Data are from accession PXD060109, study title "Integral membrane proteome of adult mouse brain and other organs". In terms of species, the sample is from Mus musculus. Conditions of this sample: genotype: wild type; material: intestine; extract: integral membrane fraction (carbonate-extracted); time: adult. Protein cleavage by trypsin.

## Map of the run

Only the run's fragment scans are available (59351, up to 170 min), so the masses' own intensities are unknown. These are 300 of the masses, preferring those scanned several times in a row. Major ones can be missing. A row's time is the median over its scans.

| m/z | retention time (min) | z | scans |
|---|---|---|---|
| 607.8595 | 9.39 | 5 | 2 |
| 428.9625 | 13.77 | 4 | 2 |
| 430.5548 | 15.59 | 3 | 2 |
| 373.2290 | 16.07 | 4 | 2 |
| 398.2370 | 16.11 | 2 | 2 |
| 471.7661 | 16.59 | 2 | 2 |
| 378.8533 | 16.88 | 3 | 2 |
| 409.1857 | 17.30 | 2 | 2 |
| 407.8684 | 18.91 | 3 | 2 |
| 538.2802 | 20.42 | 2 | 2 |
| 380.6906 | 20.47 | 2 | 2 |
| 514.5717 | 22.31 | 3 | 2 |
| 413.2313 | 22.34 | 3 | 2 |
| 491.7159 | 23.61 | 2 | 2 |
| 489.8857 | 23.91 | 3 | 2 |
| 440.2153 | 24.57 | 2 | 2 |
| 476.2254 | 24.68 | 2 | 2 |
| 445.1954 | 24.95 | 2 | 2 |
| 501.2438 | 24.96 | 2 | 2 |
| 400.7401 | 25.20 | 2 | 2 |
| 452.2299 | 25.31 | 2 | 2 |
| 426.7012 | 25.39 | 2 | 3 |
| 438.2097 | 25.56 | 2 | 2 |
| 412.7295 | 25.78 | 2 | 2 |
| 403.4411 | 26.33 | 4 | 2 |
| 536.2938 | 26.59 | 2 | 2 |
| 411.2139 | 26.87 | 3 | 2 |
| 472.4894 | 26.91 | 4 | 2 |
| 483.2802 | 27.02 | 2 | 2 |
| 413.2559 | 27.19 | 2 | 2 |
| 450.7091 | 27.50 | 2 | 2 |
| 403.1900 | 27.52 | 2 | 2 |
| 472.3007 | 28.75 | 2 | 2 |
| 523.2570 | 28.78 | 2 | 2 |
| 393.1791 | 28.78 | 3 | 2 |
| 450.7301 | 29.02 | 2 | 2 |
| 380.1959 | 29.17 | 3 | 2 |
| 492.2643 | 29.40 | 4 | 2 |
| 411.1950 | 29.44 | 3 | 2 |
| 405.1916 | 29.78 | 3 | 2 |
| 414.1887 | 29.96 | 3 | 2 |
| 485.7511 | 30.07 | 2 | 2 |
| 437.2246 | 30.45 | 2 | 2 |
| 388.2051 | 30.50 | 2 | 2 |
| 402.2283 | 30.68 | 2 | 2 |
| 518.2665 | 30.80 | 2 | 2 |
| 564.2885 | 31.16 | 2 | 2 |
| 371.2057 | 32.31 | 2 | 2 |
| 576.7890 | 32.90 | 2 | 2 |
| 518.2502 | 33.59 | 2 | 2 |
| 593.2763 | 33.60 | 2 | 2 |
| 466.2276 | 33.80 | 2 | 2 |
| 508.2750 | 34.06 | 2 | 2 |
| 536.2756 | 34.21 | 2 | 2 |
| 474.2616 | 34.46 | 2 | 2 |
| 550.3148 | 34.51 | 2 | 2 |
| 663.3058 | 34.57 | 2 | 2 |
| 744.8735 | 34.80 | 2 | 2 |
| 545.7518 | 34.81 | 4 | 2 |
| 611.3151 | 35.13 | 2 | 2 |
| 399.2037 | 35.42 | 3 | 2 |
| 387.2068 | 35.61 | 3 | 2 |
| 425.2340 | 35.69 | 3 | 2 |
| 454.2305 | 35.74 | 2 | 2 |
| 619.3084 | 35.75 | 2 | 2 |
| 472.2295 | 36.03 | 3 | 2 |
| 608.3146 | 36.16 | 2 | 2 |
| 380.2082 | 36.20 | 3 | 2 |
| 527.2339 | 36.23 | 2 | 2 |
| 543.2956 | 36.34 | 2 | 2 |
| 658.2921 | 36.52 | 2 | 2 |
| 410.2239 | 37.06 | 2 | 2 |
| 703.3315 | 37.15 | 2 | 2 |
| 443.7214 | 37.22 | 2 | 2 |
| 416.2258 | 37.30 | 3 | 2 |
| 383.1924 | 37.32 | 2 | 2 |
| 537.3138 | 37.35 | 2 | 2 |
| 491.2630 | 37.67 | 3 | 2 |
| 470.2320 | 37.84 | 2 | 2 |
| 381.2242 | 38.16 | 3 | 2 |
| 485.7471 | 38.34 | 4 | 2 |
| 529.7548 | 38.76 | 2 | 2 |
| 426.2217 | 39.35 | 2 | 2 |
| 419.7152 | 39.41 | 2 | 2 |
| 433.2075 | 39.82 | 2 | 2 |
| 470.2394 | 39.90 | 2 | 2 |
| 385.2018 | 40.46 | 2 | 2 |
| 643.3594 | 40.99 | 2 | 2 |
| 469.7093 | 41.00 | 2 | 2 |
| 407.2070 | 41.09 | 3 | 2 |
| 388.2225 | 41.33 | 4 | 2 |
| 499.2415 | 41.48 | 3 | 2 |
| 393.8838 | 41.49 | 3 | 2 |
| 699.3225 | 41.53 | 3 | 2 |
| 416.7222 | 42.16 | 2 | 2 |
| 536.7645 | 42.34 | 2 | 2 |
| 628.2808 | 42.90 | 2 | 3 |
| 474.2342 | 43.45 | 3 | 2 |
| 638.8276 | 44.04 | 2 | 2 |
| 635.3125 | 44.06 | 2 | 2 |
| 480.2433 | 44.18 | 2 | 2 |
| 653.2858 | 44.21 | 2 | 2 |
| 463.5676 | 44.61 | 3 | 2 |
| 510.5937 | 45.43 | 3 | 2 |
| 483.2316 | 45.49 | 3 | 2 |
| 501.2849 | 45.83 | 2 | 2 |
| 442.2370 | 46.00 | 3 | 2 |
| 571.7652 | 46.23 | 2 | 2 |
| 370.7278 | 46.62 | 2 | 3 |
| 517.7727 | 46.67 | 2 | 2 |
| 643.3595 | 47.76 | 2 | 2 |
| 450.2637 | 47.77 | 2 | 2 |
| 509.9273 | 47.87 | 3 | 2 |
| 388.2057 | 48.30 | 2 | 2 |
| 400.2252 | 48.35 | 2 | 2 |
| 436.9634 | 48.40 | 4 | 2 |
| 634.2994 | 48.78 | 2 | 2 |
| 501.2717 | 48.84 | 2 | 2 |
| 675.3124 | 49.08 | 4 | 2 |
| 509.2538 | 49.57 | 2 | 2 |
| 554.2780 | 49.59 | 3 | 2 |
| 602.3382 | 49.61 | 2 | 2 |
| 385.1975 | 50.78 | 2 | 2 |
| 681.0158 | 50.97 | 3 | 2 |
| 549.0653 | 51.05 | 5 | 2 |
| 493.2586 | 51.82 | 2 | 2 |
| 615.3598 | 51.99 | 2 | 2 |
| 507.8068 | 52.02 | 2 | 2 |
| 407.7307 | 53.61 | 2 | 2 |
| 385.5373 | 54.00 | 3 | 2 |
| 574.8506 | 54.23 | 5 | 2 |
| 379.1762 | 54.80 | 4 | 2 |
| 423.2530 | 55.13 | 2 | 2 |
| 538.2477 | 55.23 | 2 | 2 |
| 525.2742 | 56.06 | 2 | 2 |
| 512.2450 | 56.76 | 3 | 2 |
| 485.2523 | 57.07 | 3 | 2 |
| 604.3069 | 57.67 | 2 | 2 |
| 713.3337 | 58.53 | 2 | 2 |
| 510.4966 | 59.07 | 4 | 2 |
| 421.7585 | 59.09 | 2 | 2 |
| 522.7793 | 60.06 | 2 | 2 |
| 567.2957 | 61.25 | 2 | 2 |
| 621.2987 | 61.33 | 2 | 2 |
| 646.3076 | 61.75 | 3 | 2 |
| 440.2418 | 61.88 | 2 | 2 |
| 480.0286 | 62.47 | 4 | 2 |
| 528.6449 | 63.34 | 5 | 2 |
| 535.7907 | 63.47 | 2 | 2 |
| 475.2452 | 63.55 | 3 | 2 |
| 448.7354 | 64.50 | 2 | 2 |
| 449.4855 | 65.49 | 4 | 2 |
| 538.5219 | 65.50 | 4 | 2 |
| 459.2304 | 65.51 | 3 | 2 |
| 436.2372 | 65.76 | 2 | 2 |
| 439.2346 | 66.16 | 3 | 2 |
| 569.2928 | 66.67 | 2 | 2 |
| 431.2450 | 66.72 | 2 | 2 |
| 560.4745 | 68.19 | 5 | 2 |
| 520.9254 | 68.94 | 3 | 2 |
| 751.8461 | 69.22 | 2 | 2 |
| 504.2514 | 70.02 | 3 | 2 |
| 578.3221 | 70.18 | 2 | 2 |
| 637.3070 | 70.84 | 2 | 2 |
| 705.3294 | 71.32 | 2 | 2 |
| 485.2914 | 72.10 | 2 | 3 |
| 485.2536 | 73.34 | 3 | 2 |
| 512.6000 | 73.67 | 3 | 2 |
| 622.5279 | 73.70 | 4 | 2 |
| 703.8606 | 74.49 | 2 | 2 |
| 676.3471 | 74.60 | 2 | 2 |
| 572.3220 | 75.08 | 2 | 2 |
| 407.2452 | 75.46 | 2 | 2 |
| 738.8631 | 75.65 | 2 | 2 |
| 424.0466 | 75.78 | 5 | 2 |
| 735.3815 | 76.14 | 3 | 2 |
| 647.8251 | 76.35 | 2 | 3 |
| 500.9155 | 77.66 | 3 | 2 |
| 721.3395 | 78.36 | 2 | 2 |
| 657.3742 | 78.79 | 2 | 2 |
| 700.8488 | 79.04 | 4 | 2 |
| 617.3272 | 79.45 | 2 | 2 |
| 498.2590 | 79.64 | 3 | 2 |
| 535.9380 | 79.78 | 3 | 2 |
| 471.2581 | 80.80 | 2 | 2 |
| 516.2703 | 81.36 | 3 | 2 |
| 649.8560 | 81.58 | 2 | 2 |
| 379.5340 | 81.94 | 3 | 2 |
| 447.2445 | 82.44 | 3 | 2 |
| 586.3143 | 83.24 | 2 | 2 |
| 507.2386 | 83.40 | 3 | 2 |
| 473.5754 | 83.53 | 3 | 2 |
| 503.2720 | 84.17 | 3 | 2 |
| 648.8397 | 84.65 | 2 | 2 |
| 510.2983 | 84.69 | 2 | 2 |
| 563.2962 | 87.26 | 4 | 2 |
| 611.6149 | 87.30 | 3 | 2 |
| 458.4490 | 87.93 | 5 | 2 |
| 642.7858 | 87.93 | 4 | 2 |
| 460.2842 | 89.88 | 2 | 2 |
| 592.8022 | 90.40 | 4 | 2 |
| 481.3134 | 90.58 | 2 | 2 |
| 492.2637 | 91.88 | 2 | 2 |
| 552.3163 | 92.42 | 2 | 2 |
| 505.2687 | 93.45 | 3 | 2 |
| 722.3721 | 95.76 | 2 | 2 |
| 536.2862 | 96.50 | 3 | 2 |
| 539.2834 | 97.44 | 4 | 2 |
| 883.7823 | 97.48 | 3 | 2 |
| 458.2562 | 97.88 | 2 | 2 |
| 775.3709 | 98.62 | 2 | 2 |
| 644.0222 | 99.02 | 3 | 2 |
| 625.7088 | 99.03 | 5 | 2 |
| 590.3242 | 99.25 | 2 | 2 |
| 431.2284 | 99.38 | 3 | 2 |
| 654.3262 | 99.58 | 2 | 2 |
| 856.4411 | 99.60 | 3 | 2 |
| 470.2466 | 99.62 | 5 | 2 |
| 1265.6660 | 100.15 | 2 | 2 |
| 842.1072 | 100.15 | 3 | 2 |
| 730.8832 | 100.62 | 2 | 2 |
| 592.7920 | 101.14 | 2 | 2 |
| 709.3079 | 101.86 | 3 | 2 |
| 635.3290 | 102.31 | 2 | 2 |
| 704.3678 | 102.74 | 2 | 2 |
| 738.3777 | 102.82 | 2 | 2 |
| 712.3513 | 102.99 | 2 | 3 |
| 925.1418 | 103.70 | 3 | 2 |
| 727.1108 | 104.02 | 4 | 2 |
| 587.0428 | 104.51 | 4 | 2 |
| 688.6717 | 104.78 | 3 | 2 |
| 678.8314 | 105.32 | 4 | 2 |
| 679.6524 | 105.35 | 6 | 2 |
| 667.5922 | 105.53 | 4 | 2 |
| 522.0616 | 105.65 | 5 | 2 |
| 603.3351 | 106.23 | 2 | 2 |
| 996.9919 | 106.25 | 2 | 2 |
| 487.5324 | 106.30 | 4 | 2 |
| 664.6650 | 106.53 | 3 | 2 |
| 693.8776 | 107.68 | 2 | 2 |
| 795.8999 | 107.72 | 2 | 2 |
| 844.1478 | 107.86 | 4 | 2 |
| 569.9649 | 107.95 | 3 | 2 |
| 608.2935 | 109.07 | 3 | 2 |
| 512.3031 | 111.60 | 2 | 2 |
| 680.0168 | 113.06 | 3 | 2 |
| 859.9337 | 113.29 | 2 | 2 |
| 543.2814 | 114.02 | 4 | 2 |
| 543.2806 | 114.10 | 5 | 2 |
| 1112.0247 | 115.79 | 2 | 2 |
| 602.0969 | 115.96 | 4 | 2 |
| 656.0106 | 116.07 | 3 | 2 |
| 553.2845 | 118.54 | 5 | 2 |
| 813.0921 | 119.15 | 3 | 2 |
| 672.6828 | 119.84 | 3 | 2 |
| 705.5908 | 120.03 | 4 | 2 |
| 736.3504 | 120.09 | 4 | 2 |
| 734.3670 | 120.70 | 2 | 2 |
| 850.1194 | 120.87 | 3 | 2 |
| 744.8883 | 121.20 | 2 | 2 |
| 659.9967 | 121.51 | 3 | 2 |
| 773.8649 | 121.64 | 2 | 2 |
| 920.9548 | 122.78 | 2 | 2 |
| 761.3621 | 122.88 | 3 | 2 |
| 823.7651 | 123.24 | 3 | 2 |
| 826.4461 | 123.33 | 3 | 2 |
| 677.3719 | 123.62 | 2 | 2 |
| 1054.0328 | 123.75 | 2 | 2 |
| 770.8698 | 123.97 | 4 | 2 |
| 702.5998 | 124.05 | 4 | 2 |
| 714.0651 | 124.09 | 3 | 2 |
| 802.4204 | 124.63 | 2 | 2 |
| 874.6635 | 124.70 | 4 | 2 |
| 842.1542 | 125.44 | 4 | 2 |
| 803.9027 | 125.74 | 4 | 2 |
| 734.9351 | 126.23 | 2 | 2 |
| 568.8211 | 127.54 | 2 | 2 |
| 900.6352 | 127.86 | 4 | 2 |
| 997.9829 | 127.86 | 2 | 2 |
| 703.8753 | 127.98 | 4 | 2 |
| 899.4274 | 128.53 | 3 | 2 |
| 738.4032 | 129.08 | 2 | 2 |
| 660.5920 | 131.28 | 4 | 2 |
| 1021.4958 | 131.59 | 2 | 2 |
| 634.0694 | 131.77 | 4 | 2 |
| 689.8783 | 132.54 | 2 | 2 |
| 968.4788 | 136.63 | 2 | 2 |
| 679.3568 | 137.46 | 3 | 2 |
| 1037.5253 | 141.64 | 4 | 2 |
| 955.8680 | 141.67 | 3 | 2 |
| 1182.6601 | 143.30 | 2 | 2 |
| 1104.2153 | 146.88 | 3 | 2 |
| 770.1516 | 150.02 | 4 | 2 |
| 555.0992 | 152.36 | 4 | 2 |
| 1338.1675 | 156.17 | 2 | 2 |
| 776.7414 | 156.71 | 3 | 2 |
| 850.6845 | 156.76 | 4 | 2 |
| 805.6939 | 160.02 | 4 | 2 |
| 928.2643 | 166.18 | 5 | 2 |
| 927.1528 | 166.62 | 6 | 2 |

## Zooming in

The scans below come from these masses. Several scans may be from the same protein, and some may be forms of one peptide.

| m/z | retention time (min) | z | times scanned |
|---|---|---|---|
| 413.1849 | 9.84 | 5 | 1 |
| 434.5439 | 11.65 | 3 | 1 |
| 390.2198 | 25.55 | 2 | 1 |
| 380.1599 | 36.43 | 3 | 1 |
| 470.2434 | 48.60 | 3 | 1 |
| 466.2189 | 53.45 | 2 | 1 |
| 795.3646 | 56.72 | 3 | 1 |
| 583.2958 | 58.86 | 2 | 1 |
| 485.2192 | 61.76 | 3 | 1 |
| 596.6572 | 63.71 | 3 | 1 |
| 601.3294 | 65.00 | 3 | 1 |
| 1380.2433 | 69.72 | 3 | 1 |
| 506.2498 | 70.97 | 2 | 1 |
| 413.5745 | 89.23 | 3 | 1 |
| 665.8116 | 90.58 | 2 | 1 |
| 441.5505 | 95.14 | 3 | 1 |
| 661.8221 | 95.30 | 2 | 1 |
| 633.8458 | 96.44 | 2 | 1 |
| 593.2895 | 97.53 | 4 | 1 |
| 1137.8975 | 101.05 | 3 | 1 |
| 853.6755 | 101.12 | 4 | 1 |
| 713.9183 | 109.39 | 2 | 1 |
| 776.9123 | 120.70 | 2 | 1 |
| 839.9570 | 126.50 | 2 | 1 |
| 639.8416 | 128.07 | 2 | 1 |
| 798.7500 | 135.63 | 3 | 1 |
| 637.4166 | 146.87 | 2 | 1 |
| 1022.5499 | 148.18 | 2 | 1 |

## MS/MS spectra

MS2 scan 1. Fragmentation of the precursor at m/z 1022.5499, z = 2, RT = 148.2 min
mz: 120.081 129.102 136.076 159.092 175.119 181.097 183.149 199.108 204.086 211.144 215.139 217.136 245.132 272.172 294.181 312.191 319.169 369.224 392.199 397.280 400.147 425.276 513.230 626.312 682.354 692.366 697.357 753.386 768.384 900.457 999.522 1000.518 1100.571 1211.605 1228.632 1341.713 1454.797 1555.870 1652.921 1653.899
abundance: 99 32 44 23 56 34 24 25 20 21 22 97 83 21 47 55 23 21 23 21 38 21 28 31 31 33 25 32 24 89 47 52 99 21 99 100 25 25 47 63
Peptide matches: {"MLFPTLLQTVFASYLGSR": 0.99}
Source protein: Transmembrane protein 126A (Tmem126a, Q9D8Y1)
Interpreted peaks: 1341.713 [y12], 1100.571 [y10], 1228.632 [y11], 120.081 [imm. F], 217.136 [a2], 900.457 [y8], 245.132 [b2], 175.119 [y1], 312.191 [PTL internal], 1000.518 [y9 13C], 294.181 [PTL-H2O internal], 999.522 [y9], 136.076 [imm. Y], 181.097 [PT-H2O internal], 753.386 [y7], 682.354 [y6], 1454.797 [y13], 199.108 [PT internal], 392.199 [b3], 319.169 [y3], 215.139 [TL internal], 1211.605 [y11-NH3], 425.276 [PTLL internal]

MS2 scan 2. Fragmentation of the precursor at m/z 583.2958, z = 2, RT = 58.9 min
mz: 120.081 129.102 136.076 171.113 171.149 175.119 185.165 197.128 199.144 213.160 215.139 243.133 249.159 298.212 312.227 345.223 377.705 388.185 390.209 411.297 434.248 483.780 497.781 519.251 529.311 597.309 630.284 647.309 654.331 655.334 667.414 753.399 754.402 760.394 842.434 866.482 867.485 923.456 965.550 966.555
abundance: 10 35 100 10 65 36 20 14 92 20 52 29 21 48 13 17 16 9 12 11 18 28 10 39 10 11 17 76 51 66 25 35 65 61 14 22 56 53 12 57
Peptide matches: {"ELYLQEQSR": 0.99}
Source protein: Phosphoinositide phospholipase C (Plcd1, G5DDB7)
Interpreted peaks: 136.076 [imm. Y], 647.309 [y5], 760.394 [y6], 923.456 [y7], 215.139 [a2], 519.251 [y4], 175.119 [y1], 243.133 [b2], 630.284 [y5-NH3], 390.209 [y3], 388.185 [b3-H2O]
Likely co-fragmented peptide: VVVLVGHDAVR, charge 2, m/z 582.35; its peaks: 199.144 [b2], 298.212 [b3], 345.223 [y3], 411.297 [b4], 597.309 [y5], 654.331 [y6], 753.399 [y7], 866.482 [y8], 965.550 [y9]

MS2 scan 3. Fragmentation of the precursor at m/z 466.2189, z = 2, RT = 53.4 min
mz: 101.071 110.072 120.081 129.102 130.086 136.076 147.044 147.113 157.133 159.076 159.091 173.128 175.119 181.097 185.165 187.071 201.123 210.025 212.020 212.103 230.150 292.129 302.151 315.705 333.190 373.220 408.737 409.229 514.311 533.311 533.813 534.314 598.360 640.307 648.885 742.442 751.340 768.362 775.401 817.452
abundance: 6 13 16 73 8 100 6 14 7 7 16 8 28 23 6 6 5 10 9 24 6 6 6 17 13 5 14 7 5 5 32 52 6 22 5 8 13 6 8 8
Peptide matches: {"YQGSYWK": 0.99}
Source protein: Stimulator of interferon genes protein (Sting1, Q3TBT3)
Interpreted peaks: 136.076 [imm. Y], 129.102 [y1-H2O], 640.307 [y5], 159.091 [imm. W], 147.113 [y1], 333.190 [y2], 751.340 [y6-NH3], 130.086 [y1-NH3], 292.129 [b2], 101.071 [imm. Q], 768.362 [y6]

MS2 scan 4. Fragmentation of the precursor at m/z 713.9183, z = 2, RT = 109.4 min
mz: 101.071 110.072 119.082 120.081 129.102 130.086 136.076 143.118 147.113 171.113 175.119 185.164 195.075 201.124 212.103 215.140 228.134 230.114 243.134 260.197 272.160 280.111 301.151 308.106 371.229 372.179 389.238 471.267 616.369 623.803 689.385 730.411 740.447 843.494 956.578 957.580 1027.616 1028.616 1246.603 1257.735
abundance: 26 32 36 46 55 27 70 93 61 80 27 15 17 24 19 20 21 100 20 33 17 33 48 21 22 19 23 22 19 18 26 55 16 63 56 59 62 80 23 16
Peptide matches: {"AVTQALLNNLEIK": 0.99}
Source protein: Beta-1,3-galactosyl-O-glycosyl-glycoprotein beta-1,6-N-acetylglucosaminyltransferase 3 (Gcnt3, Q5JCT0)
Interpreted peaks: 230.114 [TQ internal], 143.118 [a2], 1028.616 [y9 13C], 171.113 [b2], 843.494 [y7], 1027.616 [y9], 147.113 [y1], 957.580 [y8 13C], 956.578 [y8], 129.102 [y1-H2O], 730.411 [y6], 301.151 [TQA internal], 260.197 [y2], 130.086 [y1-NH3], 101.071 [imm. Q], 201.124 [VT internal], 389.238 [y3], 371.229 [y3-H2O], 228.134 [LN internal], 215.140 [LE-CO internal], 243.134 [LE internal], 616.369 [y5], 212.103 [TQ-H2O internal], 272.160 [b3]

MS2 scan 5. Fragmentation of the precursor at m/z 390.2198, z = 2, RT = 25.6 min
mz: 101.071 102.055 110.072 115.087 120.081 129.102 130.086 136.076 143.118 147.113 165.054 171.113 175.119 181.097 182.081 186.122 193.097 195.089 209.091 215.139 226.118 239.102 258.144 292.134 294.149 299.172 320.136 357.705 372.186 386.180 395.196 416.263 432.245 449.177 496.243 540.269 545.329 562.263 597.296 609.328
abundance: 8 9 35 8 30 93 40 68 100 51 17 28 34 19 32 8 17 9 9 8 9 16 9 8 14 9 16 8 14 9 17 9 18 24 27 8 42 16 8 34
Peptide matches: {"AVITTM[Oxidation]K": 0.99}
Source protein: 3-ketodihydrosphingosine reductase (Kdsr, Q6GV12)
Interpreted peaks: 143.118 [a2], 129.102 [y1-H2O], 147.113 [y1], 545.329 [y5-CH4SO], 130.086 [y1-NH3], 609.328 [y5], 171.113 [b2], 496.243 [y4], 432.245 [y4-CH4SO], 395.196 [y3], 294.149 [y2]

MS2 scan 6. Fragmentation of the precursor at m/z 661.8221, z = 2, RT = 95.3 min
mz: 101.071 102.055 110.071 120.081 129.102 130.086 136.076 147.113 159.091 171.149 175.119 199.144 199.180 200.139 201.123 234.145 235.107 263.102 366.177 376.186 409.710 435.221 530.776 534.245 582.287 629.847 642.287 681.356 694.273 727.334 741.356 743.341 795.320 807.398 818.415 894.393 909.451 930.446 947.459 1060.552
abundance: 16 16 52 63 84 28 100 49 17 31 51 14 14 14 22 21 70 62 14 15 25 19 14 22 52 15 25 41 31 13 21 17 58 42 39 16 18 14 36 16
Peptide matches: {"DFIEHVFSNSK": 0.99}
Source protein: Beta-1,3-galactosyl-O-glycosyl-glycoprotein beta-1,6-N-acetylglucosaminyltransferase 3 (Gcnt3, Q5JCT0)
Interpreted peaks: 129.102 [y1-H2O], 235.107 [a2], 120.081 [imm. F], 263.102 [b2], 110.071 [imm. H], 582.287 [y5], 147.113 [y1], 681.356 [y6], 818.415 [y7], 947.459 [y8], 130.086 [y1-NH3], 409.710 [y7^2], 642.287 [b5], 741.356 [b6], 234.145 [y2], 435.221 [y4], 102.055 [imm. E], 376.186 [b3], 366.177 [EHV internal], 530.776 [y9^2]
Likely co-fragmented peptide: LPVQEC[Carbamidomethyl]LSYVTC[Carbamidomethyl]AQC[Carbamidomethyl]R, charge 3, m/z 661.98; its peaks: 175.119 [y1], 534.245 [y4], 694.273 [y5], 795.320 [y6], 894.393 [y7]

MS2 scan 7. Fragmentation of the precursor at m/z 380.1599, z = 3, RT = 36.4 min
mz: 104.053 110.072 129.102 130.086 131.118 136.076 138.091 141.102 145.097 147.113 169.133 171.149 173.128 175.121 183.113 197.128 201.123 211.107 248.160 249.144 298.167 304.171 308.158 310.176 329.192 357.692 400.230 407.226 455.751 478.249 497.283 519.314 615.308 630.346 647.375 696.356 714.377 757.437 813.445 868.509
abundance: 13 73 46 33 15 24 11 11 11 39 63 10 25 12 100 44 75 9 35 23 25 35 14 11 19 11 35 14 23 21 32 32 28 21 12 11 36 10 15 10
Peptide matches: {"MTADC[Carbamidomethyl]EHFK": 0.60}
Source protein: Beta-1,3-galactosyl-O-glycosyl-glycoprotein beta-1,6-N-acetylglucosaminyltransferase 3 (Gcnt3, Q5JCT0), if the peptide is right
Interpreted peaks: 110.072 [imm. H], 129.102 [y1-H2O], 147.113 [y1], 130.086 [y1-NH3], 104.053 [imm. M]
Likely co-fragmented peptide: EVPVVHTETK, charge 3, m/z 380.21; its peaks: 248.160 [y2], 478.249 [y4], 615.308 [y5], 714.377 [y6], 813.445 [y7]

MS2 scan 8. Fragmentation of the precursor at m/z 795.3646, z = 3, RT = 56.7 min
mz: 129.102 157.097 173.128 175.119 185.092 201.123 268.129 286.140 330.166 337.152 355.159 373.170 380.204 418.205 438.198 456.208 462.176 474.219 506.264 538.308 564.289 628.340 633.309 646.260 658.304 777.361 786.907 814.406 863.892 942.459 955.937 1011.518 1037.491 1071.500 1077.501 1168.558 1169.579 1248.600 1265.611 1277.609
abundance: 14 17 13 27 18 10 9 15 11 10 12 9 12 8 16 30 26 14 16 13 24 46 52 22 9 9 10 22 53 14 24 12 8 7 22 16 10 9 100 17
Peptide matches: unknown

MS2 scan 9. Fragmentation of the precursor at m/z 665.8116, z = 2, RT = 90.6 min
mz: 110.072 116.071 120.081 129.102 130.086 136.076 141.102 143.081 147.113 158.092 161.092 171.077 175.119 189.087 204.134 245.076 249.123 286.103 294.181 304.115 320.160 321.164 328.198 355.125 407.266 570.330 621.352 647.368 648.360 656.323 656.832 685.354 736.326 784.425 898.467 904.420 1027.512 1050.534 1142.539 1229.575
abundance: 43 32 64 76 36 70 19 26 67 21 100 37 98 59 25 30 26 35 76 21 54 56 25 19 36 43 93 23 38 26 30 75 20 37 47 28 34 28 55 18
Peptide matches: {"TSDENVDYLFK": 0.99}
Source protein: Ras-related protein Rab-19 (Rab19, P35294)
Interpreted peaks: 161.092 [a2], 294.181 [y2], 129.102 [y1-H2O], 685.354 [y5], 136.076 [imm. Y], 147.113 [y1], 120.081 [imm. F], 189.087 [b2], 1142.539 [y9], 898.467 [y7], 570.330 [y4], 784.425 [y6], 171.077 [b2-H2O], 407.266 [y3], 130.086 [y1-NH3], 286.103 [b3-H2O], 1027.512 [y8], 245.076 [DE internal], 304.115 [b3], 1229.575 [y10]

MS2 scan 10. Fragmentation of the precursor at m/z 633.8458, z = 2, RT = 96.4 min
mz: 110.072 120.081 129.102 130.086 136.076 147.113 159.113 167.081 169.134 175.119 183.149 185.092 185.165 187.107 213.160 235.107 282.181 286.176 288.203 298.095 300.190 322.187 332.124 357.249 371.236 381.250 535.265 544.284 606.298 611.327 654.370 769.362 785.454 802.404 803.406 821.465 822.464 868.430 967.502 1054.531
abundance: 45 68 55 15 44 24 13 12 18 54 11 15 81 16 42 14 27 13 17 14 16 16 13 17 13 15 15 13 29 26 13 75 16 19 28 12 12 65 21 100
Peptide matches: {"LVSVVYASWSR": 0.99}
Source protein: Beta-1,3-galactosyl-O-glycosyl-glycoprotein beta-1,6-N-acetylglucosaminyltransferase 3 (Gcnt3, Q5JCT0)
Interpreted peaks: 1054.531 [y9], 185.165 [a2], 769.362 [y6], 868.430 [y7], 175.119 [y1], 136.076 [imm. Y], 213.160 [b2], 606.298 [y5], 282.181 [b3-H2O], 967.502 [y8], 300.190 [b3], 187.107 [VS internal], 381.250 [b4-H2O], 535.265 [y4], 235.107 [YA internal], 159.113 [VS-CO internal], 286.176 [VSV internal]

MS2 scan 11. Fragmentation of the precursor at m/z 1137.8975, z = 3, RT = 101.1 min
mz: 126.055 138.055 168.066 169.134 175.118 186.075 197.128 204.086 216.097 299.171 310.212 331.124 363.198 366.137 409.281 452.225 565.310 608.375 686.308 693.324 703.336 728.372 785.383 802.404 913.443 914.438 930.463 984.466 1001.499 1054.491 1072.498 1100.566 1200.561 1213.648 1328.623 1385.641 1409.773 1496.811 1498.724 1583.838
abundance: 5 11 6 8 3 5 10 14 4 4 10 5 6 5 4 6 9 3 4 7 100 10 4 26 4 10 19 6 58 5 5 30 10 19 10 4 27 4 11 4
Peptide matches: {"NSLHLYGESAQQGLSQDSSPVLVAQVPNESTR": 0.99}
Source protein: Ras-related protein Rab-19 (Rab19, P35294)
Interpreted peaks: 703.336 [y6], 1001.499 [y9], 1100.566 [y10], 1409.773 [y13], 802.404 [y7], 930.463 [y8], 1213.648 [y11], 1498.724 [b14], 310.212 [PVL internal], 1200.561 [b11], 197.128 [PV internal], 1328.623 [b12], 914.438 [b8], 728.372 [b6], 565.310 [b5], 169.134 [PV-CO internal], 693.324 [b13^2], 984.466 [y9-NH3], 363.198 [y3], 452.225 [b4], 331.124 [SQD internal], 1054.491 [b10-H2O], 1072.498 [b10], 1583.838 [y15], 913.443 [y8-NH3], 1385.641 [b13], 1496.811 [y14], 409.281 [PVLV internal], 299.171 [QGL internal], 216.097 [SQ internal], 686.308 [y6-NH3], 175.118 [y1], 608.375 [PVLVAQ internal]

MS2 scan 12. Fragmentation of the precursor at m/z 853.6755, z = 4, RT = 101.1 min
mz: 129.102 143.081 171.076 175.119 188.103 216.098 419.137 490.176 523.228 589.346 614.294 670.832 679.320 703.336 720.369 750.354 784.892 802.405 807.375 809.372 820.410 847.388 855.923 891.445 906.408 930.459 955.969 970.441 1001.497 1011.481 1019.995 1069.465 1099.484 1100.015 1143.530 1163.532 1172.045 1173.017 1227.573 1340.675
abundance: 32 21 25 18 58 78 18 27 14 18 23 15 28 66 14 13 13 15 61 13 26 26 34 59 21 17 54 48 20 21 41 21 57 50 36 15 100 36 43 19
Same neutral mass as scan 11, in a different charge state and at about the same time. Recurring here: scan 11's y1, y6, y7, y8 and y9.
Peptide matches: {"NSLHLYGESAQQGLSQDSSPVLVAQVPNESTR": 0.60}
Source protein: Ras-related protein Rab-19 (Rab19, P35294), if the peptide is right
Interpreted peaks: 703.336 [y6], 1100.015 [b21^2], 906.408 [b17-NH3^2], 1001.497 [y9], 175.119 [y1], 930.459 [y8], 802.405 [y7]
Likely co-fragmented peptide: NTGSC[Carbamidomethyl]QEAAAEVLKEYGAGVC[Carbamidomethyl]STR, charge 3, m/z 853.39; its peaks: 216.098 [b2], 523.228 [y4], 679.320 [y6], 750.354 [y7], 807.375 [y8], 970.441 [y9], 1099.484 [y10], 1227.573 [y11]

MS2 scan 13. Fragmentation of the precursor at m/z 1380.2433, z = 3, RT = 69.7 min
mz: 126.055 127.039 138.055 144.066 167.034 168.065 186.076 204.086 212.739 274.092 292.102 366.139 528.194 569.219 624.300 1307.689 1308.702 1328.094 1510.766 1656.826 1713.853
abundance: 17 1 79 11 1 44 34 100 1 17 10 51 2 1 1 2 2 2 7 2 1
Peptide matches: not identified

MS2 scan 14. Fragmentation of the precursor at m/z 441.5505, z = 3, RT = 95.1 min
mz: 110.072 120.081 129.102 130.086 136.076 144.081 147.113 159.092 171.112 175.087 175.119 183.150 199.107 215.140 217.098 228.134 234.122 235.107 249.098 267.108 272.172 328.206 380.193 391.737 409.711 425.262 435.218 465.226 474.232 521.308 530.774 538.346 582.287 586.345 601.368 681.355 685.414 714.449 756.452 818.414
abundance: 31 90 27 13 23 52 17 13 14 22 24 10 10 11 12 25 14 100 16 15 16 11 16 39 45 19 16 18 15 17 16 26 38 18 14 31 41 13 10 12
The same neutral mass as scan 6, at another charge and at about the same time. The peaks in common include that scan's y1, y4, y5, y6, y7, y7^2 and y9^2.
Peptide matches: {"DFIEHVFSNSK": 0.99}
Source protein: Beta-1,3-galactosyl-O-glycosyl-glycoprotein beta-1,6-N-acetylglucosaminyltransferase 3 (Gcnt3, Q5JCT0)
Interpreted peaks: 235.107 [a2], 120.081 [imm. F], 409.711 [y7^2], 582.287 [y5], 110.072 [imm. H], 681.355 [y6], 129.102 [y1-H2O], 465.226 [y8-H2O^2], 147.113 [y1], 249.098 [EH-H2O internal], 380.193 [IEH internal], 530.774 [y9^2], 435.218 [y4], 267.108 [EH internal], 474.232 [y8^2], 130.086 [y1-NH3], 818.414 [y7]

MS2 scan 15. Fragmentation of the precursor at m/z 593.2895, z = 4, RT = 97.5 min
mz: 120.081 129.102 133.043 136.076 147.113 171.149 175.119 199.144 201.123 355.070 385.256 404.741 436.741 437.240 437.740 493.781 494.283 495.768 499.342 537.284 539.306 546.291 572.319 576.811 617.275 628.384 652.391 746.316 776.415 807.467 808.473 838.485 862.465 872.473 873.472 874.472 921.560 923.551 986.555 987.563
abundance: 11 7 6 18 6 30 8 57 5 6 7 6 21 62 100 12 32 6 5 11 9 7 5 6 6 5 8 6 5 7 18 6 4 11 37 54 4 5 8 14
Peptide matches: {"LQRPHMVQTLEQYEFC[Carbamidomethyl]YK": 0.90}
Source protein: Receptor-type tyrosine-protein phosphatase alpha (Ptpra, P18052) (or a close relative)
Interpreted peaks: 136.076 [imm. Y], 120.081 [imm. F], 537.284 [b9-H2O^2], 129.102 [y1-H2O], 546.291 [b9^2], 133.043 [imm. C(cam)], 746.316 [y5], 617.275 [y4], 495.768 [b8^2], 147.113 [y1], 862.465 [b7]

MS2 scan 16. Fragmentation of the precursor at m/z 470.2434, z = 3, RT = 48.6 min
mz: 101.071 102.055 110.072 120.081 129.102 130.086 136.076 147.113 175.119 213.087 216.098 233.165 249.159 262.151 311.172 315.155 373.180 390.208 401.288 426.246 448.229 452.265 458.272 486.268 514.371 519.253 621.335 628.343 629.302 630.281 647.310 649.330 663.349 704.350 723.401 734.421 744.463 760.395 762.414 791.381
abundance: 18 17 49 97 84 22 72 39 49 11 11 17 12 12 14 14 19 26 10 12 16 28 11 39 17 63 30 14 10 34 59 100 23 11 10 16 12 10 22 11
Relative to scan 2, the neutral mass is about 243.13 Da heavier. Recurring here: that scan's y1, y3, y4, y5 and y6. Moved by the same mass: that scan's b2 to 486.268 (b4 here).
Peptide matches: {"SRELYLQEQSR": 0.99}
Source protein: Phosphoinositide phospholipase C (Plcd1, G5DDB7)
Interpreted peaks: 649.330 [b5], 136.076 [imm. Y], 519.253 [y4], 647.310 [y5], 175.119 [y1], 486.268 [b4], 630.281 [y5-NH3], 621.335 [a5], 390.208 [y3], 762.414 [b6], 373.180 [b3], 101.071 [imm. Q], 102.055 [imm. E], 734.421 [a6], 315.155 [y5-H2O^2], 262.151 [y2], 458.272 [a4], 216.098 [QS internal], 629.302 [y5-H2O], 760.395 [y6]
Likely co-fragmented peptide: RYQKSTELLIR, charge 3, m/z 469.61; its peaks: 401.288 [y3], 448.229 [b3], 514.371 [y4], 744.463 [y6]

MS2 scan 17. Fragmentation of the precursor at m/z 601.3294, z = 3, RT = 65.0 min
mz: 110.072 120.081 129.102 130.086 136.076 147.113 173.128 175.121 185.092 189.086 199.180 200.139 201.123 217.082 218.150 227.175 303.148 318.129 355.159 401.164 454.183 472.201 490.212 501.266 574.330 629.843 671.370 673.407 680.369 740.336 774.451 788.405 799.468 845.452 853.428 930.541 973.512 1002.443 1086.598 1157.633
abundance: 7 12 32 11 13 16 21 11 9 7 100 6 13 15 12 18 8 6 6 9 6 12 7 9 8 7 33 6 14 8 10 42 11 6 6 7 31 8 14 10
Peptide matches: {"LISETTAIC[Propionamide]KPEQVAK": 0.90}
Source protein: 3-ketodihydrosphingosine reductase (Kdsr, Q6GV12)
Interpreted peaks: 199.180 [a2], 788.405 [y14^2], 671.370 [y6], 129.102 [y1-H2O], 973.512 [y8], 227.175 [b2], 147.113 [y1], 217.082 [SE internal], 1086.598 [y9], 680.369 [y12^2], 201.123 [y2-NH3], 218.150 [y2], 130.086 [y1-NH3], 799.468 [y7], 1157.633 [y10], 303.148 [C[Propionamide]K internal], 629.843 [y11^2], 189.086 [SE-CO internal], 200.139 [y2-H2O], 318.129 [SET internal], 355.159 [PEQ internal]

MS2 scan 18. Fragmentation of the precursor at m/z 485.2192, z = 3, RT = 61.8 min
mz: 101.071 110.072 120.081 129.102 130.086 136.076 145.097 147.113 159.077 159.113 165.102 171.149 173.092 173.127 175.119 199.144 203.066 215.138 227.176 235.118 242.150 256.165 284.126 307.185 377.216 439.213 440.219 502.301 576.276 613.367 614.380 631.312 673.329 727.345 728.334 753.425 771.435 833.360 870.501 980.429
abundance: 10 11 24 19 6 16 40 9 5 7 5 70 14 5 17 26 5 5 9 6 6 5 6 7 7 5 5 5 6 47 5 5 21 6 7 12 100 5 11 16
Peptide matches: {"TADSVFC[Carbamidomethyl]PHYEK": 0.99}
Source protein: Ephrin-B2 (Efnb2, P52800)
Interpreted peaks: 145.097 [a2], 120.081 [imm. F], 673.329 [y5], 129.102 [y1-H2O], 980.429 [y7], 136.076 [imm. Y], 173.092 [b2], 110.072 [imm. H], 147.113 [y1], 576.276 [y4], 130.086 [y1-NH3], 833.360 [y6]
Likely co-fragmented peptide: VVGTPEVLR, charge 2, m/z 485.29; its peaks: 175.119 [y1], 199.144 [b2], 256.165 [b3], 613.367 [y5], 771.435 [y7], 870.501 [y8]

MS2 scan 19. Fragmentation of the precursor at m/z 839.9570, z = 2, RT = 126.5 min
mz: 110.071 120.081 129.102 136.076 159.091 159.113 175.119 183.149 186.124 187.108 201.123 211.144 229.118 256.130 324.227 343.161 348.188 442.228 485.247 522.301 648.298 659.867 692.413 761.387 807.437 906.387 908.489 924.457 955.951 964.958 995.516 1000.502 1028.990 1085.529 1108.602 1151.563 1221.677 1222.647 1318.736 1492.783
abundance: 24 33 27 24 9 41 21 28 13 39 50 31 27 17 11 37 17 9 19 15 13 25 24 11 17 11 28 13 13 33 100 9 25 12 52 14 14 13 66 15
Peptide matches: {"SVSSPLLSTDAVSFLR": 0.99}
Source protein: Epidermal growth factor receptor kinase substrate 8-like protein 2 (Eps8l2, Q99K30)
Interpreted peaks: 995.516 [y9], 1318.736 [y12], 1108.602 [y10], 201.123 [LS internal], 159.113 [a2], 187.108 [b2], 343.161 [b4-H2O], 120.081 [imm. F], 211.144 [PL internal], 183.149 [PL-CO internal], 908.489 [y8], 659.867 [y12^2], 692.413 [y6], 175.119 [y1], 807.437 [y7], 256.130 [b3-H2O], 1492.783 [y14], 522.301 [y4], 1221.677 [y11], 324.227 [PLL internal]
Likely co-fragmented peptide: DLNVDGFNDVVIGAPLEDDHAGAVYIYHGSGK, charge 4, m/z 840.16; its peaks: 229.118 [b2], 348.188 [y4], 442.228 [b4], 485.247 [y5], 924.457 [y8]

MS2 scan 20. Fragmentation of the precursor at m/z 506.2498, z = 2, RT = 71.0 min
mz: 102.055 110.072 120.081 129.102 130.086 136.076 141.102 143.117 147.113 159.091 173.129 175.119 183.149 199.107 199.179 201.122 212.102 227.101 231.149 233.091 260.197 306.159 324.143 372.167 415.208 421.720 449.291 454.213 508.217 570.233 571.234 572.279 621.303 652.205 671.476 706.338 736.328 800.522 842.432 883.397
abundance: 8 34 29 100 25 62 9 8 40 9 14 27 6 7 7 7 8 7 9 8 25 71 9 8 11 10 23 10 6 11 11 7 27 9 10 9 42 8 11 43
Peptide matches: {"KFDLSDMR": 0.99}
Source protein: Beta-1,3-galactosyl-O-glycosyl-glycoprotein beta-1,6-N-acetylglucosaminyltransferase 3 (Gcnt3, Q5JCT0)
Interpreted peaks: 306.159 [y2], 883.397 [y7], 736.328 [y6], 120.081 [imm. F], 175.119 [y1], 621.303 [y5], 706.338 [b6], 508.217 [y4]

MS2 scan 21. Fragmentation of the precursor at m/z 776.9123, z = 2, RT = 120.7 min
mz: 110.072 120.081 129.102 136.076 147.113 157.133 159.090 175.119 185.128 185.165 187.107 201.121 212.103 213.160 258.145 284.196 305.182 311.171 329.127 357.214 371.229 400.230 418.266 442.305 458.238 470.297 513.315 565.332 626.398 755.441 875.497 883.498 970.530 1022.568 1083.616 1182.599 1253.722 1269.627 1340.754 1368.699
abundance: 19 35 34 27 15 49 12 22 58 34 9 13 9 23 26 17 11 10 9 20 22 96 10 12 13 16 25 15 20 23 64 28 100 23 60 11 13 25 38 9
Peptide matches: {"AIVSC[Carbamidomethyl]FPNVFIASK": 0.99}
Source protein: Beta-1,3-galactosyl-O-glycosyl-glycoprotein beta-1,6-N-acetylglucosaminyltransferase 3 (Gcnt3, Q5JCT0)
Interpreted peaks: 875.497 [y8], 185.128 [b2], 157.133 [a2], 120.081 [imm. F], 129.102 [y1-H2O], 1269.627 [y11], 1022.568 [y9], 371.229 [b4], 284.196 [b3], 147.113 [y1], 565.332 [y5], 458.238 [FPNV internal], 1182.599 [y10], 305.182 [y3], 311.171 [PNV internal], 418.266 [y4], 1368.699 [y12]
Likely co-fragmented peptide: VLSGLLSQELLPGAR, charge 2, m/z 776.96; its peaks: 175.119 [y1], 213.160 [b2], 357.214 [b4], 400.230 [y4], 470.297 [b5], 513.315 [y5], 626.398 [y6], 755.441 [y7], 883.498 [y8], 970.530 [y9], 1083.616 [y10], 1253.722 [y12], 1340.754 [y13]

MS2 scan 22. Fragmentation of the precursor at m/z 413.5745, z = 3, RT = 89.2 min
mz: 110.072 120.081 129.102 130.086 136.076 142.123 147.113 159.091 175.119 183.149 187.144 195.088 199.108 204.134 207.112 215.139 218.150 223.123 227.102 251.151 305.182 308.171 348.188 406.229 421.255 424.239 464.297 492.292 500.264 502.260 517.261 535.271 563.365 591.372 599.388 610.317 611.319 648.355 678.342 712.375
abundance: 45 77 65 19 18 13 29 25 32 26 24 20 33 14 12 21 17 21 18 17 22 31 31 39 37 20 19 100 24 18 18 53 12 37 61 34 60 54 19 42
Peptide matches: {"HGLLAVLETSAK": 0.99}
Source protein: Ras-related protein Rab-19 (Rab19, P35294)
Interpreted peaks: 492.292 [b5], 129.102 [y1-H2O], 648.355 [y6], 535.271 [y5], 110.072 [imm. H], 406.229 [y4], 421.255 [b4], 308.171 [b3], 147.113 [y1], 305.182 [y3], 195.088 [b2], 464.297 [a5], 130.086 [y1-NH3], 517.261 [y5-H2O], 218.150 [y2]

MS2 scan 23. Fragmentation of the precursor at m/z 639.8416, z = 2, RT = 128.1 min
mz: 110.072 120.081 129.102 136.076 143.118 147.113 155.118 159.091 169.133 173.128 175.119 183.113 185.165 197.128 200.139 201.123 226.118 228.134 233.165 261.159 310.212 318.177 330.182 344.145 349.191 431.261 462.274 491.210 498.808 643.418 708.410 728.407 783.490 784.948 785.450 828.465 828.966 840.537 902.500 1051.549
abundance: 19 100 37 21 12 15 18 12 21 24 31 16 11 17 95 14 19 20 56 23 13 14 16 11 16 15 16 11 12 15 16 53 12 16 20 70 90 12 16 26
Peptide matches: {"NIDEVFVLMAK": 0.99}
Source protein: Ras-related protein Rab-19 (Rab19, P35294)
Interpreted peaks: 120.081 [imm. F], 200.139 [a2], 129.102 [y1-H2O], 1051.549 [y9], 228.134 [b2], 462.274 [y4], 349.191 [y3], 708.410 [y6], 147.113 [y1], 201.123 [y2-NH3], 491.210 [DEVF internal], 344.145 [DEV internal]

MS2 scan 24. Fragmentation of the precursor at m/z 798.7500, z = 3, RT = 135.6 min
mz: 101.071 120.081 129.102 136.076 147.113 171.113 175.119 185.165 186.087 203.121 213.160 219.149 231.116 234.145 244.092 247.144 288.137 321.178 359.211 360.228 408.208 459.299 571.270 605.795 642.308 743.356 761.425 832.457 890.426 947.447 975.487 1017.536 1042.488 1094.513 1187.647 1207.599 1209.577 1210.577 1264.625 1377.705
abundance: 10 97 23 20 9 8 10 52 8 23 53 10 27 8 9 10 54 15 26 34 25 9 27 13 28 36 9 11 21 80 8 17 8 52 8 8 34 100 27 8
Peptide matches: {"IVFVSSQAGQLGLFGFTAYSSSK": 0.99}
Source protein: 3-ketodihydrosphingosine reductase (Kdsr, Q6GV12)
Interpreted peaks: 120.081 [imm. F], 947.447 [y9], 213.160 [b2], 1094.513 [y10], 185.165 [a2], 743.356 [y7], 360.228 [b3], 642.308 [y6], 1264.625 [y12], 571.270 [y5], 408.208 [y4], 129.102 [y1-H2O], 890.426 [y8], 136.076 [imm. Y], 1017.536 [b10], 321.178 [y3], 832.457 [b8], 247.144 [VF internal], 219.149 [VF-CO internal], 101.071 [imm. Q], 761.425 [b7], 459.299 [b4], 147.113 [y1], 1187.647 [b12], 234.145 [y2], 186.087 [GQ internal], 171.113 [LG internal], 1377.705 [y13], 1207.599 [y11]

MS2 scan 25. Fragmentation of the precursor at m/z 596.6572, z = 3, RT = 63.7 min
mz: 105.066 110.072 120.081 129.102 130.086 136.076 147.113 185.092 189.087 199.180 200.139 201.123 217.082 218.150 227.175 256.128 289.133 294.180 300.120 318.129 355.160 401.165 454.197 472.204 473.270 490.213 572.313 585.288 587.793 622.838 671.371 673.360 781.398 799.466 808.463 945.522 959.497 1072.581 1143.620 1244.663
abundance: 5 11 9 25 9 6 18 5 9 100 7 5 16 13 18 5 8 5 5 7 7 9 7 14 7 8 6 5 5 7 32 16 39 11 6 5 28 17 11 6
Compared with scan 17, the neutral mass is about 14.02 Da lighter. The peaks in common include scan 17's b2, y1, y2, y6 and y7. Shifted by that mass, divided by the ion's charge: that scan's y8 to 959.497, y9 to 1072.581, y10 to 1143.620, y11^2 to 622.838, y12^2 to 673.360.
Peptide matches: {"LISETTAIC[Carbamidomethyl]KPEQVAK": 0.99}
Source protein: 3-ketodihydrosphingosine reductase (Kdsr, Q6GV12)
Interpreted peaks: 199.180 [a2], 781.398 [y14^2], 671.371 [y6], 959.497 [y8], 129.102 [y1-H2O], 227.175 [b2], 147.113 [y1], 1072.581 [y9], 217.082 [SE internal], 673.360 [y12^2], 218.150 [y2], 1143.620 [y10], 799.466 [y7], 130.086 [y1-NH3], 189.087 [SE-CO internal], 289.133 [C[Carbamidomethyl]K internal], 622.838 [y11^2], 318.129 [SET internal], 355.160 [PEQ internal], 200.139 [y2-H2O], 572.313 [y10^2], 1244.663 [y11], 300.120 [SET-H2O internal], 201.123 [y2-NH3]

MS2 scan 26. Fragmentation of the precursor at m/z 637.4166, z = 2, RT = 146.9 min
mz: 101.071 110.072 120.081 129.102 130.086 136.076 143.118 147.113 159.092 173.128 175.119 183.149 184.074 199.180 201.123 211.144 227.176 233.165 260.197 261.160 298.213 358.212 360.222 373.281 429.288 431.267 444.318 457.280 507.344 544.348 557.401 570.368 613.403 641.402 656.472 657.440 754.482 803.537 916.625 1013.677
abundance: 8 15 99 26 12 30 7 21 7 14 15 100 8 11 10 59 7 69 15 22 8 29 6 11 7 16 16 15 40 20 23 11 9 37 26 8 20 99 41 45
Peptide matches: {"LFPLFVLALLK": 0.99}
Source protein: Protein transport protein Sec24A (Sec24a, Q3U2P1)
Interpreted peaks: 183.149 [PL-CO internal], 803.537 [y7], 120.081 [imm. F], 233.165 [a2], 211.144 [PL internal], 1013.677 [y9], 916.625 [y8], 507.344 [y9^2], 641.402 [PLFVLA internal], 358.212 [b3], 656.472 [y6], 129.102 [y1-H2O], 557.401 [y5], 261.160 [b2], 147.113 [y1], 444.318 [y4], 431.267 [FVLA internal], 260.197 [y2], 457.280 [PLFV internal], 130.086 [y1-NH3], 199.180 [LL-CO internal], 373.281 [y3], 570.368 [PLFVL internal], 298.213 [LAL internal], 227.176 [LL internal]

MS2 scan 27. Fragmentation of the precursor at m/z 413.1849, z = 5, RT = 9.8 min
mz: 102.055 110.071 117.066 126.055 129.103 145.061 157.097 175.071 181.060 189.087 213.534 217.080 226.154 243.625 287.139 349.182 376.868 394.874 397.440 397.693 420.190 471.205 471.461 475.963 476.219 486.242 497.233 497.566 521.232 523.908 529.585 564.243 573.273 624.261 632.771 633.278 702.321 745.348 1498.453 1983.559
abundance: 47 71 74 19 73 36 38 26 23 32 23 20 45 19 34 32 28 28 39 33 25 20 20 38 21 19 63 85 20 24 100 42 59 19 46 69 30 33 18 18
Peptide matches: {"GSEDSPPKHSSNHESHSSR": 0.99}
Source protein: Phosphatidylserine synthase 1 (Ptdss1, Q99LH2)
Interpreted peaks: 529.585 [y14^3], 497.566 [y13^3 13C], 117.066 [a2], 110.071 [imm. H], 633.278 [y11^2 13C], 497.233 [y13^3], 573.273 [y5], 102.055 [imm. E], 632.771 [y11^2], 226.154 [PK internal], 564.243 [y10^2], 145.061 [b2], 287.139 [y5^2], 745.348 [y13^2], 189.087 [SE-CO internal], 349.182 [y3], 702.321 [y6], 175.071 [SS internal], 420.190 [y7^2], 217.080 [SE internal], 624.261 [y11-NH3^2], 486.242 [y4], 243.625 [y4^2]

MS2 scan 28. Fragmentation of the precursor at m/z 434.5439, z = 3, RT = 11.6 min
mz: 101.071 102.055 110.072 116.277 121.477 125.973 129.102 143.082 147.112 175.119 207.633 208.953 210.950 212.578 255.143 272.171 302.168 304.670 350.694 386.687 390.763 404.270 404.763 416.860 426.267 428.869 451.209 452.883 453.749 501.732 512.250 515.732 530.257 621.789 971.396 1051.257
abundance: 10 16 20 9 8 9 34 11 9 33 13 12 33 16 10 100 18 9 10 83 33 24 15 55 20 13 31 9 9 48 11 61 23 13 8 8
Peptide matches: {"RRESQDEEPR": 0.80}
Source protein: Epidermal growth factor receptor kinase substrate 8-like protein 2 (Eps8l2, Q99K30), if the peptide is right
Interpreted peaks: 272.171 [y2], 386.687 [b6^2], 515.732 [b8^2], 175.119 [y1], 451.209 [b7^2], 530.257 [y4], 102.055 [imm. E], 428.869 [p-NH3^3], 255.143 [y2-NH3], 101.071 [imm. Q], 971.396 [y8-H2O]

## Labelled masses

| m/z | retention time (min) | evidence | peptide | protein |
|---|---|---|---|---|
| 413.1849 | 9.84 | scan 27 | GSEDSPPKHSSNHESHSSR | Ptdss1 |
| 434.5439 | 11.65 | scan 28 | RRESQDEEPR (uncertain) | Eps8l2, if the peptide is right |
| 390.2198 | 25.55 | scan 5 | AVITTM[Oxidation]K | Kdsr |
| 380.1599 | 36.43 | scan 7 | MTADC[Carbamidomethyl]EHFK (uncertain) | Gcnt3, if the peptide is right |
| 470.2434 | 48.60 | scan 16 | SRELYLQEQSR | Plcd1 |
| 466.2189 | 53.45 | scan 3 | YQGSYWK | Sting1 |
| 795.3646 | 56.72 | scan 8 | unassigned | - |
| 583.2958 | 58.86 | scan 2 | ELYLQEQSR | Plcd1 |
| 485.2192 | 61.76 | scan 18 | TADSVFC[Carbamidomethyl]PHYEK | Efnb2 |
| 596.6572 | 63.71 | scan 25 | LISETTAIC[Carbamidomethyl]KPEQVAK | Kdsr |
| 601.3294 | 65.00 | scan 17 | LISETTAIC[Propionamide]KPEQVAK | Kdsr |
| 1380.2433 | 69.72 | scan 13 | unassigned | - |
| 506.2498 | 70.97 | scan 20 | KFDLSDMR | Gcnt3 |
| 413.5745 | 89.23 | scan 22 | HGLLAVLETSAK | Rab19 |
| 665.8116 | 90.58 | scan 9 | TSDENVDYLFK | Rab19 |
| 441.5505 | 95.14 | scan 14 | DFIEHVFSNSK | Gcnt3 |
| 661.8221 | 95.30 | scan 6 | DFIEHVFSNSK | Gcnt3 |
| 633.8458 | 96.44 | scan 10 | LVSVVYASWSR | Gcnt3 |
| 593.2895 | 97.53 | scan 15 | LQRPHMVQTLEQYEFC[Carbamidomethyl]YK | Ptpra (or a close relative) |
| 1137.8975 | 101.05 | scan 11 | NSLHLYGESAQQGLSQDSSPVLVAQVPNESTR | Rab19 |
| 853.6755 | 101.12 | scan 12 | NSLHLYGESAQQGLSQDSSPVLVAQVPNESTR (uncertain) | Rab19, if the peptide is right |
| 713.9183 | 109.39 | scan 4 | AVTQALLNNLEIK | Gcnt3 |
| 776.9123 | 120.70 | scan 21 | AIVSC[Carbamidomethyl]FPNVFIASK | Gcnt3 |
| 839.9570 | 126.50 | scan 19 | SVSSPLLSTDAVSFLR | Eps8l2 |
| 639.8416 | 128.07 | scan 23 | NIDEVFVLMAK | Rab19 |
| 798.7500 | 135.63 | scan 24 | IVFVSSQAGQLGLFGFTAYSSSK | Kdsr |
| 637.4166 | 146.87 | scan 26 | LFPLFVLALLK | Sec24a |
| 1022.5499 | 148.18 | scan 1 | MLFPTLLQTVFASYLGSR | Tmem126a |

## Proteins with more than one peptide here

- Scans 2 and 16: 2 peptides of Phosphoinositide phospholipase C (Plcd1, G5DDB7). These scans cover residues 17-27 of its 782 residues.
- Scans 4, 6, 10, 14, 20 and 21: 5 peptides of Beta-1,3-galactosyl-O-glycosyl-glycoprotein beta-1,6-N-acetylglucosaminyltransferase 3 (Gcnt3, Q5JCT0). These scans cover residues 80-92, 178-202, 303-313 and 350-357 of its 437 residues. Scan 7 may belong here too.
- Scans 5, 17, 24 and 25: 3 peptides of 3-ketodihydrosphingosine reductase (Kdsr, Q6GV12). These scans cover residues 155-161, 168-190 and 237-252 of its 332 residues.
- Scans 9, 11, 22 and 23: 4 peptides of Ras-related protein Rab-19 (Rab19, P35294). These scans cover residues 9-19, 152-163, 167-177 and 183-214 of its 217 residues. Scan 12 may belong here too.